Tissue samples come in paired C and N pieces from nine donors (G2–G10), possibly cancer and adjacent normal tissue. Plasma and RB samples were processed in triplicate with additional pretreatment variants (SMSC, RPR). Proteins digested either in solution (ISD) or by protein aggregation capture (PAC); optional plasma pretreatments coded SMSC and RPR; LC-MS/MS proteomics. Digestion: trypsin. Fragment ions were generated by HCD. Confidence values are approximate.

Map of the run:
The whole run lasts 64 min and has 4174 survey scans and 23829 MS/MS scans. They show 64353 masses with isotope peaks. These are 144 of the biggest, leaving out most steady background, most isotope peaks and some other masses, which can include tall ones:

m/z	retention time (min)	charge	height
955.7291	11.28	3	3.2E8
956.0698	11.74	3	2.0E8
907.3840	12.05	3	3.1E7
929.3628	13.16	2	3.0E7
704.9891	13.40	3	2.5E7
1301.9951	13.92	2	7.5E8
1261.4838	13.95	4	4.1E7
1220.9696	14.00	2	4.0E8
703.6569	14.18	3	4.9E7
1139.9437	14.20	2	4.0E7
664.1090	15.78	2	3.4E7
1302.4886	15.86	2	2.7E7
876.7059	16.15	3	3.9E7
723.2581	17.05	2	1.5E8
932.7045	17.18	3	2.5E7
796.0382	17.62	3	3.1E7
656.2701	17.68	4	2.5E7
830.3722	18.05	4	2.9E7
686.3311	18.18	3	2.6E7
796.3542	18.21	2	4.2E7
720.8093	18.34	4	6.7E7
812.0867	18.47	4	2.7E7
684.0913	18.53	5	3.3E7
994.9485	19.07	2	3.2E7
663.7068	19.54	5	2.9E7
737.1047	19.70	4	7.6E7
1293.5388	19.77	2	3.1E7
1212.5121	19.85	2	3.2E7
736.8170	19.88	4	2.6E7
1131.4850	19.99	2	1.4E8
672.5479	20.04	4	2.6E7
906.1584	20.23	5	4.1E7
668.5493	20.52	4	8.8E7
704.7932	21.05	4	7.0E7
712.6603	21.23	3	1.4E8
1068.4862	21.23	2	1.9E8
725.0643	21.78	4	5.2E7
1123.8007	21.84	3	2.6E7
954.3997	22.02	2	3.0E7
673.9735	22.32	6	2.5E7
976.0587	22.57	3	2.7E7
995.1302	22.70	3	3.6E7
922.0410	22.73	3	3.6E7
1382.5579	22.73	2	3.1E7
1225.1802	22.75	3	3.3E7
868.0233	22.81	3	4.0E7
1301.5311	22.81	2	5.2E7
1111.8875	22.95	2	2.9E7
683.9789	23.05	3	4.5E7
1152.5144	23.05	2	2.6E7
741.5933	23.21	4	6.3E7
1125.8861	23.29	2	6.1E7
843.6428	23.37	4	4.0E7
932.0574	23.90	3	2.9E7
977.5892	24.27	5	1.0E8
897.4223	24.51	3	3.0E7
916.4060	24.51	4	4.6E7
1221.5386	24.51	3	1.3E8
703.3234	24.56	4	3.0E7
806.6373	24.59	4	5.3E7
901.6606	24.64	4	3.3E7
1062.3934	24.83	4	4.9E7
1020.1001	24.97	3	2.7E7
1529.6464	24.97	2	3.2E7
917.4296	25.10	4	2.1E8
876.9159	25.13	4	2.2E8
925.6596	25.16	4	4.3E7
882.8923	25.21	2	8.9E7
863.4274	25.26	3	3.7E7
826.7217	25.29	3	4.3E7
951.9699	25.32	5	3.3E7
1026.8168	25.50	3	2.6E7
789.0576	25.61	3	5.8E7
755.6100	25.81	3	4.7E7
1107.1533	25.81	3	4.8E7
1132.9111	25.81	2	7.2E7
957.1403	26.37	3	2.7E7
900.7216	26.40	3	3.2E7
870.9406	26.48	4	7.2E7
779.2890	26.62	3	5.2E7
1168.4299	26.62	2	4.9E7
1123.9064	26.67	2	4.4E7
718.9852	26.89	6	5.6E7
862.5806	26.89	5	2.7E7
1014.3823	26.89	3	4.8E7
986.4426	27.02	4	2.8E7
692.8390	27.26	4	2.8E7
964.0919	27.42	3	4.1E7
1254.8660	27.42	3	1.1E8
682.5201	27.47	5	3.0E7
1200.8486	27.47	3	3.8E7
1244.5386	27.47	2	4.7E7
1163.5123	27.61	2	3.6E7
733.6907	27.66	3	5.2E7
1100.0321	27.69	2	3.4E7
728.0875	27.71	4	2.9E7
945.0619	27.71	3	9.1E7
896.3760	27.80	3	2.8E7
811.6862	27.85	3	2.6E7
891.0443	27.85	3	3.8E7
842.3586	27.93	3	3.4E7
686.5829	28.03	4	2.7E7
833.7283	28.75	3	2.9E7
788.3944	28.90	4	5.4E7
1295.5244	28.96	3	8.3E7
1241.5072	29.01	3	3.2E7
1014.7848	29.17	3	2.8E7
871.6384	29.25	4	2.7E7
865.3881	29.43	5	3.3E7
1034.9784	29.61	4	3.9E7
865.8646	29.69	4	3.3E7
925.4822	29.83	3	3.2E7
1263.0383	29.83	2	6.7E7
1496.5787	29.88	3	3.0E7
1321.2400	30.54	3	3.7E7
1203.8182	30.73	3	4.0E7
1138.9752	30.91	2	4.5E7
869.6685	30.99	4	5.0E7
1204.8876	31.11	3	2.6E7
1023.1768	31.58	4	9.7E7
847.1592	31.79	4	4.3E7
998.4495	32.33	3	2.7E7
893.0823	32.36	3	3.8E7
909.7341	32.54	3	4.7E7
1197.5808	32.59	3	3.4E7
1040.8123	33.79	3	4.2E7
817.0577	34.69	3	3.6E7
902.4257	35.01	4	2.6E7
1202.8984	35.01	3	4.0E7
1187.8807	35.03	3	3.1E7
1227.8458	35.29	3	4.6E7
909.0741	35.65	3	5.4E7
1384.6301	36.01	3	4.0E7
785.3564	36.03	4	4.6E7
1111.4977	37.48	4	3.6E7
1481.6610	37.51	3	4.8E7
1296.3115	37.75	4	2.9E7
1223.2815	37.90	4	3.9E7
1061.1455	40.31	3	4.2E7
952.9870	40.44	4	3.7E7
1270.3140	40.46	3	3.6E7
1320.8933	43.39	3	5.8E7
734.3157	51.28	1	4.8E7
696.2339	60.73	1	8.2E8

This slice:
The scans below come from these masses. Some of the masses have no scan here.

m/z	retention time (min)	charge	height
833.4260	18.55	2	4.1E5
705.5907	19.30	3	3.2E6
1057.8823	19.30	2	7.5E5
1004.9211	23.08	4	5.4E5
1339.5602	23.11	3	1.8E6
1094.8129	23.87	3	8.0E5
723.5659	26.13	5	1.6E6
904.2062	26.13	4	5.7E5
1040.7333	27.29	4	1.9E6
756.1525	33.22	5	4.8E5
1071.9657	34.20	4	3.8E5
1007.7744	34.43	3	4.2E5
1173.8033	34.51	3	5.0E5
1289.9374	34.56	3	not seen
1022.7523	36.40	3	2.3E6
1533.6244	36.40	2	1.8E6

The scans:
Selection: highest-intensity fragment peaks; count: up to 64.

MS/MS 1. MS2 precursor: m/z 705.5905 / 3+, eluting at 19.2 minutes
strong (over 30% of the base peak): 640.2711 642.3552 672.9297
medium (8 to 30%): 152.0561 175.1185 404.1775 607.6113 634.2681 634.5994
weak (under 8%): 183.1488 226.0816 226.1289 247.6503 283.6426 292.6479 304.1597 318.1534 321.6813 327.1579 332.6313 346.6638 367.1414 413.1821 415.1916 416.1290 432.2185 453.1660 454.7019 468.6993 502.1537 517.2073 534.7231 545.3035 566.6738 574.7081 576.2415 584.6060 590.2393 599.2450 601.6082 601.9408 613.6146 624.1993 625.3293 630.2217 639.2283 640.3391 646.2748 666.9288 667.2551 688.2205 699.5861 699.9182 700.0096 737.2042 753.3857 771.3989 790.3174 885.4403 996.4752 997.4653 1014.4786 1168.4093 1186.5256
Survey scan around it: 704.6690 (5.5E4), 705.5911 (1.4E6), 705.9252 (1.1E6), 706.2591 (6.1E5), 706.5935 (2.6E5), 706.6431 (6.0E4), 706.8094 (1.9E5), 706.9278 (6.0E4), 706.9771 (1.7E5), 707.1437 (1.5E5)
Peptide matches: {"S(+79.97)RS(+79.97)RDS(+79.97)GDENEPIQER": "98%"}
What each peak is:
175.1185 y1
304.1597 y2
432.2185 y3
545.3035 y4
642.3552 y5
321.6813 y5²⁺
771.3989 y6
885.4403 y7
1014.4786 y8
1186.5256 y10
737.2042 b11²⁺
415.1916 y3-NH3
625.3293 y5-NH3
753.3857 y6-H2O
996.4752 y8-H2O
997.4653 y8-NH3
226.1289 b2-H3PO4
332.6313 b5-H3PO4²⁺
416.1290 b6-H3PO4²⁺
502.1537 b8-H3PO4²⁺
566.6738 b9-H3PO4²⁺
688.2205 b11-H3PO4²⁺
672.9297 precursor-H3PO4³⁺
699.5861 precursor-H2O³⁺
699.9182 precursor-NH3³⁺

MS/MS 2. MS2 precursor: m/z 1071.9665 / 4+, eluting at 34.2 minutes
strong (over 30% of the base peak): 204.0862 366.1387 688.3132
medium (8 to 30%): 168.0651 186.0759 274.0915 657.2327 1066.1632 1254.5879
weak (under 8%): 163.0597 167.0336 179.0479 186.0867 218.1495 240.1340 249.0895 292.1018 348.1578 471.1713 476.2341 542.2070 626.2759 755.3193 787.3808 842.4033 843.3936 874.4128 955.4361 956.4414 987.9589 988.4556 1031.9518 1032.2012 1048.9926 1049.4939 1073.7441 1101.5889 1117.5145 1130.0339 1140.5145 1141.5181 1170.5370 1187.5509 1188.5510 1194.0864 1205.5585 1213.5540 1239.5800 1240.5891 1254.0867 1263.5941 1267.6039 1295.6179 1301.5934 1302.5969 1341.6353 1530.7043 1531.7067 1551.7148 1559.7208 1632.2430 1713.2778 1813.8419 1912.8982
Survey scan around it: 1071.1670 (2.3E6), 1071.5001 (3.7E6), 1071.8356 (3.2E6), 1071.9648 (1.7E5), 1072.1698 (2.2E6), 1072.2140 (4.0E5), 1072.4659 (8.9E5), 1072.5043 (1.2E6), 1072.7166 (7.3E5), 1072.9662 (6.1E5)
Peptide matches: unidentified

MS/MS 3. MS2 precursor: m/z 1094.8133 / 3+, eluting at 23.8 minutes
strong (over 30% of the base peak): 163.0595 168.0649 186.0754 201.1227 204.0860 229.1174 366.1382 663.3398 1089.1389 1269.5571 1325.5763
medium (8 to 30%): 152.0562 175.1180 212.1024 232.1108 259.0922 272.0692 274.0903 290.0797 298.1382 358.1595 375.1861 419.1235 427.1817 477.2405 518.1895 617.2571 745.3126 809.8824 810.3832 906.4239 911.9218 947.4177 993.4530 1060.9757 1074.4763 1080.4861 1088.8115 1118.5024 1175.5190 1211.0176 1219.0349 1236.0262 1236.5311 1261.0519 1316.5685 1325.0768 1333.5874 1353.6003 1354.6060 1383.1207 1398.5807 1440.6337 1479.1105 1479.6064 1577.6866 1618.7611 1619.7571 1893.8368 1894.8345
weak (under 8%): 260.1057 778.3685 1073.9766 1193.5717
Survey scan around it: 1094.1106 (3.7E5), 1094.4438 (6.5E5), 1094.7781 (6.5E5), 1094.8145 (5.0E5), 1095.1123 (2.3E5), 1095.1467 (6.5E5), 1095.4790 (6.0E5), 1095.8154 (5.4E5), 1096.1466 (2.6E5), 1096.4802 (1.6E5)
Peptide matches: {"VEEC(+57.02)VQTSNN(+0.98)NISTQHSC(+57.02)LSSQDSVNTSR": "75%", "VEEC(+57.02)VQTSNNN(+0.98)ISTQHSC(+57.02)LSSQDSVNTSR": "10%", "VEEC(+57.02)VQTSN(+0.98)NNISTQHSC(+57.02)LSSQDSVNTSR": "10%"}
What each peak is, assuming the first:
175.1180 y1
477.2405 y4
663.3398 y6
778.3685 y7
906.4239 y8
993.4530 y9
1080.4861 y10
1193.5717 y11
1353.6003 y12
1440.6337 y13
1893.8368 y17
947.4177 y17²⁺
1060.9757 y19²⁺
1118.5024 y20²⁺
1175.5190 y21²⁺
1219.0349 y22²⁺
1269.5571 y23²⁺
1333.5874 y24²⁺
1383.1207 y25²⁺
229.1174 b2
358.1595 b3
518.1895 b4
617.2571 b5
745.3126 b6
1261.0519 y23-NH3²⁺
1325.0768 y24-NH3²⁺
201.1227 a2
1088.8115 precursor-H2O³⁺
1089.1389 precursor-NH3³⁺
232.1108 int C(+57.02)V-CO
259.0922 int EE
260.1057 int C(+57.02)V
272.0692 int EC(+57.02)-H2O
290.0797 int EC(+57.02)
419.1235 int EEC(+57.02)
1325.5763 y24-NH3²⁺ 13C
1354.6060 y12 13C
1894.8345 y17 13C

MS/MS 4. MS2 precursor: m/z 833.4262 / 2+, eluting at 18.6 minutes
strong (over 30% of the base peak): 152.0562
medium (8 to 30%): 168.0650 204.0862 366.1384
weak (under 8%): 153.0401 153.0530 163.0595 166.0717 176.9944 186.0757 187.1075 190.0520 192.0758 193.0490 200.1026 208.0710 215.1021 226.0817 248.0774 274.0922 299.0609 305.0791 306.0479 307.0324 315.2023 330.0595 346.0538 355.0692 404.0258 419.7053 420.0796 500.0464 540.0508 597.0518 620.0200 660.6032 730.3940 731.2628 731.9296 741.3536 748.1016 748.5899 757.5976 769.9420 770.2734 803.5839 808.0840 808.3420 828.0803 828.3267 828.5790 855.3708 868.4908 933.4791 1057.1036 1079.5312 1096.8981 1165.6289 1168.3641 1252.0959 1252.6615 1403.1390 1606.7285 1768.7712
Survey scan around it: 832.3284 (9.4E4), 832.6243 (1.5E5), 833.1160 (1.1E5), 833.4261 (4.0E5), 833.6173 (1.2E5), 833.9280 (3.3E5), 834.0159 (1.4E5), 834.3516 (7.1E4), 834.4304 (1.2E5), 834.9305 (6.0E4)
Peptide matches: {"DVAQSPEAPKQEAPAK": "50%"}
What each peak is:
315.2023 y3
868.4908 y8
1165.6289 y11
1252.6615 y12
215.1021 b2
187.1075 a2

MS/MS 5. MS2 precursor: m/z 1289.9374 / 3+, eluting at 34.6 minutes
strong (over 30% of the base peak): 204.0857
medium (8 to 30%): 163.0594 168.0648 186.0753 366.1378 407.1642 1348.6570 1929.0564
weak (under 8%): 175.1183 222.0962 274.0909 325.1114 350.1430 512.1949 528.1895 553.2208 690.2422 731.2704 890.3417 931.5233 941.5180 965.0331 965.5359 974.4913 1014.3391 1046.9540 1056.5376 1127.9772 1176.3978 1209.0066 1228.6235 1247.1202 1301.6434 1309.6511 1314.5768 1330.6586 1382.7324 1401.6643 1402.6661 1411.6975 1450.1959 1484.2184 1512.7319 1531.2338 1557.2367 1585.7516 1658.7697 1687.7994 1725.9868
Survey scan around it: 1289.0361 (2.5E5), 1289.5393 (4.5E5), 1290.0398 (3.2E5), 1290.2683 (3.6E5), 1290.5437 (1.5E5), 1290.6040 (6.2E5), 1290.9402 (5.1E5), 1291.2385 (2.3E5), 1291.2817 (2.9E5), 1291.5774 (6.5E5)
Peptide matches: unidentified

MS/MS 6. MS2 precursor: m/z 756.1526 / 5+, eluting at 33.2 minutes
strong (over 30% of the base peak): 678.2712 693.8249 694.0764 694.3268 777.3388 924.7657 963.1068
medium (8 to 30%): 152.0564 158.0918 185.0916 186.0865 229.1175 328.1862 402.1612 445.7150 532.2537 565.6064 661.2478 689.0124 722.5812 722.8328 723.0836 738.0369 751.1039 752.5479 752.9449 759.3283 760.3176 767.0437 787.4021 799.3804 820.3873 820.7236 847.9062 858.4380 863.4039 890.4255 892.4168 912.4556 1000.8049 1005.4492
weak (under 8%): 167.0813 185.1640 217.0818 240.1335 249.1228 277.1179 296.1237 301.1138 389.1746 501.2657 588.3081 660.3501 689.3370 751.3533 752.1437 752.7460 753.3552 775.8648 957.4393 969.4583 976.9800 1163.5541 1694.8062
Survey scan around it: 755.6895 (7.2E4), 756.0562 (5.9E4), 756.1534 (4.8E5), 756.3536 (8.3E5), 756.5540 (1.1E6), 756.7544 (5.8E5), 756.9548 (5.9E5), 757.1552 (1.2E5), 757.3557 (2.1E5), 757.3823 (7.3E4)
Peptide matches: {"NADTFEVLDPSEC(+57.02)SFLEKPPSQQSC(+57.02)HLKPC(+57.02)GAK": "99%"}
What each peak is:
532.2537 y5
660.3501 y6
799.3804 y14²⁺
1694.8062 y15
847.9062 y15²⁺
565.6064 y15³⁺
689.0124 y18³⁺
738.0369 y19³⁺
767.0437 y20³⁺
820.3873 y21³⁺
863.4039 y22³⁺
892.4168 y23³⁺
924.7657 y24³⁺
963.1068 y25³⁺
1000.8049 y26³⁺
186.0865 b2
301.1138 b3
402.1612 b4
678.2712 b6
777.3388 b7
890.4255 b8
1005.4492 b9
661.2478 b6-NH3
759.3283 b7-H2O
760.3176 b7-NH3
158.0918 a2
752.5479 precursor-H2O⁵⁺
752.7460 precursor-NH3⁵⁺
167.0813 int PS-H2O
185.0916 int PS
217.0818 int DT
229.1175 int EV
249.1228 int TF
277.1179 int FE
328.1862 int VLD
752.9449 precursor-NH3⁵⁺ 13C
820.7236 y21³⁺ 13C

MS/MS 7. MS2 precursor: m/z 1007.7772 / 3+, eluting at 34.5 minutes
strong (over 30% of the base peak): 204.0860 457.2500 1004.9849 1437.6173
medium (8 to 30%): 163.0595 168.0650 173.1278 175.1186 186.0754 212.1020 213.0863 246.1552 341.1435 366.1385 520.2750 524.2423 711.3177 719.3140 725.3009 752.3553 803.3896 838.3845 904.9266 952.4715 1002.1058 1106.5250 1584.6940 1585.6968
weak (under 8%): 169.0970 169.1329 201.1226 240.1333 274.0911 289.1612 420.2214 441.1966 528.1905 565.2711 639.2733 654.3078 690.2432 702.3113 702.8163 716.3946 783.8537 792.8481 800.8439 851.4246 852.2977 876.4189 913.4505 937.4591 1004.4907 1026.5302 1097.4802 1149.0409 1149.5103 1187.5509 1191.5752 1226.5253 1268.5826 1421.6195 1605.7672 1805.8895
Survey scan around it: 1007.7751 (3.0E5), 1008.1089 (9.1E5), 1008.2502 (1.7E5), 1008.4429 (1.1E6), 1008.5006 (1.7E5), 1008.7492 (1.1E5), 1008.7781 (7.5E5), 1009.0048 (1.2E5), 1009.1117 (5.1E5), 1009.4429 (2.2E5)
Peptide matches: {"KIYDPVC(+57.02)GTDGNTYPNEC(+57.02)VLC(+57.02)FENR": "99%"}
What each peak is:
175.1186 y1
289.1612 y2
565.2711 y4
725.3009 y5
838.3845 y6
937.4591 y7
1097.4802 y8
1226.5253 y9
1437.6173 y11
719.3140 y11²⁺
800.8439 y12²⁺
520.2750 b4
716.3946 b6
876.4189 b7
1149.5103 b10
1421.6195 b13
711.3177 b13²⁺
1584.6940 b14
792.8481 b14²⁺
702.3113 b13-H2O²⁺
783.8537 b14-H2O²⁺
1002.1058 precursor-NH3³⁺
341.1435 int PNE
702.8163 b13-H2O²⁺ 13C
1585.6968 b14 13C

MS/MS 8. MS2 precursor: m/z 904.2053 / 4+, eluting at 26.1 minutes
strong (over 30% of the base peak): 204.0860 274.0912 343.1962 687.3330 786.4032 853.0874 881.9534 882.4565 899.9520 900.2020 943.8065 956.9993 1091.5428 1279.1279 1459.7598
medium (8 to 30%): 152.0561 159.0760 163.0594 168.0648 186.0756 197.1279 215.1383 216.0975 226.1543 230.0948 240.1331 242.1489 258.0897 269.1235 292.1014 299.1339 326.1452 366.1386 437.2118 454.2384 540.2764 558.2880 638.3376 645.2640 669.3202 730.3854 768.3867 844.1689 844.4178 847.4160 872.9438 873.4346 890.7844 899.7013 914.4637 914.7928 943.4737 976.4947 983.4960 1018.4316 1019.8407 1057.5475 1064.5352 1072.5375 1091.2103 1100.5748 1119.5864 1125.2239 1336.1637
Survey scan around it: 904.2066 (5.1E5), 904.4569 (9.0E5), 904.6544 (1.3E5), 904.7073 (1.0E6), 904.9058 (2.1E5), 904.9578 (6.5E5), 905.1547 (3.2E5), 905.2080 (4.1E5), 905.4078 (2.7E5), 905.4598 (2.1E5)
Peptide matches: {"GALTGGTEVSALPC(+57.02)TTNAPGNGKPVGSPHVVTSHQSK": "90%"}
What each peak is:
1119.5864 y10
1459.7598 y14
730.3854 y14²⁺
956.9993 y19²⁺
638.3376 y19³⁺
1279.1279 y25²⁺
853.0874 y25³⁺
890.7844 y26³⁺
914.4637 y27³⁺
1091.2103 y33³⁺
242.1489 b3
343.1962 b4
558.2880 b7
687.3330 b8
786.4032 b9
873.4346 b10
1057.5475 b12
943.4737 b30³⁺
976.4947 b31³⁺
1091.5428 y22-NH3²⁺
540.2764 b7-H2O
669.3202 b8-H2O
768.3867 b9-H2O
899.7013 precursor-H2O⁴⁺
899.9520 precursor-NH3⁴⁺
159.0760 int TG
197.1279 int PV
215.1383 int LT
216.0975 int TN
226.1543 int KP
230.0948 int PC(+57.02)-CO
258.0897 int PC(+57.02)
269.1235 int PGN
326.1452 int TSH
454.2384 int PGNGK
645.2640 int PC(+57.02)TTNA
900.2020 precursor-NH3⁴⁺ 13C
914.7928 y27³⁺ 13C
943.8065 b30³⁺ 13C

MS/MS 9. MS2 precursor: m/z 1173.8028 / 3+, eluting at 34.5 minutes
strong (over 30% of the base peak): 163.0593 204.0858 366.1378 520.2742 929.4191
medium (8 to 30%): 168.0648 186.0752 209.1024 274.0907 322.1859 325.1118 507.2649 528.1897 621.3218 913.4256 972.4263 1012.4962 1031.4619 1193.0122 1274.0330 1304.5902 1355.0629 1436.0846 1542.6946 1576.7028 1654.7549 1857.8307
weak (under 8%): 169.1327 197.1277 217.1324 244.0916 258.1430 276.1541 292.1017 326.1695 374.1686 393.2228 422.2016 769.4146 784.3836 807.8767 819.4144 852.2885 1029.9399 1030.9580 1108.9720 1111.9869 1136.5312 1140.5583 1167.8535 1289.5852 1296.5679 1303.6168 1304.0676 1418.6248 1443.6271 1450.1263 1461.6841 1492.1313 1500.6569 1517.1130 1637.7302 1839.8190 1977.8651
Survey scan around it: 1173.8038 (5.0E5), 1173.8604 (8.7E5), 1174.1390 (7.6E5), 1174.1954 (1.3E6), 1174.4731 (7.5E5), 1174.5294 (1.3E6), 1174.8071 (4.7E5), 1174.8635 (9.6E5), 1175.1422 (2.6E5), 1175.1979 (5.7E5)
Peptide matches: unidentified

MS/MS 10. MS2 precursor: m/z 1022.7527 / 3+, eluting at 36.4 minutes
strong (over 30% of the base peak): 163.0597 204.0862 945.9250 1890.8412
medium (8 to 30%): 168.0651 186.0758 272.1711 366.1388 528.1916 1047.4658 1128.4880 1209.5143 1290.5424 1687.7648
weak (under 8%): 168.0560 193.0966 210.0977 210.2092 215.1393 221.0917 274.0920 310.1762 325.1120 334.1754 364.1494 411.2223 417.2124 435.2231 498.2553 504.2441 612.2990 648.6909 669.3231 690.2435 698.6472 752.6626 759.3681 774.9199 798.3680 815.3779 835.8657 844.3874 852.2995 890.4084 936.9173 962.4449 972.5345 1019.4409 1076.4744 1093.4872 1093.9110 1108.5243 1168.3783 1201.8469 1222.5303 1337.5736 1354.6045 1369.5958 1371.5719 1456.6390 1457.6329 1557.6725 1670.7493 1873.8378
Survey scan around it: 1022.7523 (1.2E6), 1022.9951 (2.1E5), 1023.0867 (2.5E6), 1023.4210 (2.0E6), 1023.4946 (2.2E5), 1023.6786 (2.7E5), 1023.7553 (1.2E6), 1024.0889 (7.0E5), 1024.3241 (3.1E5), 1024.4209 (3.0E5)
Peptide matches: {"GYLTSFEMFNSTYK plus an N-glycan near 1378 Da; its composition is open": "90%"}
What each peak is:
310.1762 y2
411.2223 y3
498.2553 y4
612.2990 y5
759.3681 y6
890.4084 y7
1019.4409 y8
1354.6045 y11
221.0917 b2
334.1754 b3
435.2231 b4
669.3231 b6
798.3680 b7
1076.4744 b9
1337.5736 y11-NH3
417.2124 b4-H2O
504.2441 b5-H2O
193.0966 a2
168.0651 ox HexNAc-2H2O
186.0758 ox HexNAc-H2O
204.0862 ox HexNAc
366.1388 ox HexHexNAc
528.1916 ox Hex2HexNAc
698.6472 Y2³⁺
752.6626 Y3³⁺
844.3874 Y0²⁺
945.9250 Y1²⁺
1047.4658 Y2²⁺
1128.4880 Y3²⁺
1209.5143 Y4²⁺
1290.5424 Y5²⁺
1687.7648 Y0
1890.8412 Y1
215.1393 int LT
364.1494 int SFE

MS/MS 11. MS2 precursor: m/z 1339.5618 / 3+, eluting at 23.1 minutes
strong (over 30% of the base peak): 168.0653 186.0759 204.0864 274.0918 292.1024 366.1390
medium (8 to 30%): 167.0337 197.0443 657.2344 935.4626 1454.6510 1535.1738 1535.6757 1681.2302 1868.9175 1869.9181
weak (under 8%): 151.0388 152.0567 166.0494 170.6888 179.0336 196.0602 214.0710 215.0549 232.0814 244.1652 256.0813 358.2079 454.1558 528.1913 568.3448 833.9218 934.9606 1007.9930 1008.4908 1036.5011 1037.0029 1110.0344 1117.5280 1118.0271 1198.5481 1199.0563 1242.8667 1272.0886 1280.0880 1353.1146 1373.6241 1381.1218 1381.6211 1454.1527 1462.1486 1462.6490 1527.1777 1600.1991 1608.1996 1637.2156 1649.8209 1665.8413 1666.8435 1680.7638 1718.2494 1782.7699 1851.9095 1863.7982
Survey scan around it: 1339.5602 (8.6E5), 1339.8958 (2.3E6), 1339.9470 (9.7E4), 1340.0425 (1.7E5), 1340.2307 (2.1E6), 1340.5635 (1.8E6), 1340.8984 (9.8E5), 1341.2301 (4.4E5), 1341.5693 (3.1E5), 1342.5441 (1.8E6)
Peptide matches: {"VTGLN(+2350.83)C(+57.02)TTNHPINPK": "90%"}
What each peak is:
244.1652 y2
358.2079 y3
568.3448 y5
168.0653 ox HexNAc-2H2O
186.0759 ox HexNAc-H2O
204.0864 ox HexNAc
274.0918 ox NeuAc-H2O
292.1024 ox NeuAc
366.1390 ox HexHexNAc
528.1913 ox Hex2HexNAc
657.2344 ox HexHexNAcNeuAc
934.9606 Y1²⁺
1007.9930 Y1+Fuc²⁺
1036.5011 Y2²⁺
1117.5280 Y3²⁺
1198.5481 Y4²⁺
1665.8413 Y0
1868.9175 Y1
935.4626 Y1²⁺ 13C
1008.4908 Y1+Fuc²⁺ 13C
1037.0029 Y2²⁺ 13C
1118.0271 Y3²⁺ 13C
1199.0563 Y4²⁺ 13C
1666.8435 Y0 13C
1869.9181 Y1 13C

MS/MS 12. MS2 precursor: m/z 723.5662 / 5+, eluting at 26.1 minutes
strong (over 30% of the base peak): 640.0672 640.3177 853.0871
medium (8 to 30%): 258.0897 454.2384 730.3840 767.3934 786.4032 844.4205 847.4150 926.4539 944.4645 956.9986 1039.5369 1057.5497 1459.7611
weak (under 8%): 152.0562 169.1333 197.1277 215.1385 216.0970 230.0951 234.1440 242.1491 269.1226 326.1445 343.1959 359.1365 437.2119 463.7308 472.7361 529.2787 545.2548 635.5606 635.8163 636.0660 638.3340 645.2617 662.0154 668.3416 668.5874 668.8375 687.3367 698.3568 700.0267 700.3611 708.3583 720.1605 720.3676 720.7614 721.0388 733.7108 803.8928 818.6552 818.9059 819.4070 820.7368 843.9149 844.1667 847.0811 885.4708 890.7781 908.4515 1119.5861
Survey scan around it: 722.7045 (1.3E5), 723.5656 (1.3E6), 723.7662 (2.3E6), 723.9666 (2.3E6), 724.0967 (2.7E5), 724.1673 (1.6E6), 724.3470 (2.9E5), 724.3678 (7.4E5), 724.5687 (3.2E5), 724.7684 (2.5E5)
The same neutral mass as scan 8, in a different charge state and at about the same time. Shared peaks include scan 8's b12, y10, y14, y14²⁺, y19²⁺, y19³⁺, y25³⁺ and y26³⁺.
Peptide matches: {"GALTGGTEVSALPC(+57.02)TTNAPGNGKPVGSPHVVTSHQSK": "90%"}
What each peak is:
234.1440 y2
885.4708 y8
1119.5861 y10
1459.7611 y14
730.3840 y14²⁺
956.9986 y19²⁺
638.3340 y19³⁺
662.0154 y20³⁺
700.0267 y21³⁺
733.7108 y22³⁺
767.3934 y23³⁺
820.7368 y24³⁺
853.0871 y25³⁺
890.7781 y26³⁺
242.1491 b3
343.1959 b4
786.4032 b9
944.4645 b11
1057.5497 b12
926.4539 b11-H2O
1039.5369 b12-H2O
720.1605 precursor-NH3⁵⁺
169.1333 int PV-CO
197.1277 int PV
215.1385 int LT
216.0970 int TN
230.0951 int PC(+57.02)-CO
258.0897 int PC(+57.02)
269.1226 int PGN
326.1445 int TSH
359.1365 int PC(+57.02)T
454.2384 int PGNGK
645.2617 int PC(+57.02)TTNA
700.3611 y21³⁺ 13C
720.3676 precursor-NH3⁵⁺ 13C

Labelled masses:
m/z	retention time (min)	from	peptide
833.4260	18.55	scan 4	DVAQSPEAPKQEAPAK (uncertain)
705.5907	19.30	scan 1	S(+79.97)RS(+79.97)RDS(+79.97)GDENEPIQER
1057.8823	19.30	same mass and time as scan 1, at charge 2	S(+79.97)RS(+79.97)RDS(+79.97)GDENEPIQER
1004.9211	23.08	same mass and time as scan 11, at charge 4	VTGLN(+2350.83)C(+57.02)TTNHPINPK
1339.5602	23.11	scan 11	VTGLN(+2350.83)C(+57.02)TTNHPINPK
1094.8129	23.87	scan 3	VEEC(+57.02)VQTSNN(+0.98)NISTQHSC(+57.02)LSSQDSVNTSR (site uncertain)
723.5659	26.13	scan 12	GALTGGTEVSALPC(+57.02)TTNAPGNGKPVGSPHVVTSHQSK
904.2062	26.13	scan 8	GALTGGTEVSALPC(+57.02)TTNAPGNGKPVGSPHVVTSHQSK
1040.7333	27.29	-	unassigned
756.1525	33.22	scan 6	NADTFEVLDPSEC(+57.02)SFLEKPPSQQSC(+57.02)HLKPC(+57.02)GAK
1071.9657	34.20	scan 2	unassigned
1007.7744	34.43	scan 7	KIYDPVC(+57.02)GTDGNTYPNEC(+57.02)VLC(+57.02)FENR
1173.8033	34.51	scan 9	unassigned
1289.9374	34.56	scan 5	unassigned
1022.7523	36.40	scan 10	GYLTSFEMFNSTYK, glycosylated (about 1378 Da of glycan, composition uncertain)
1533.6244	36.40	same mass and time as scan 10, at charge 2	GYLTSFEMFNSTYK plus an N-glycan near 1378 Da; its composition is open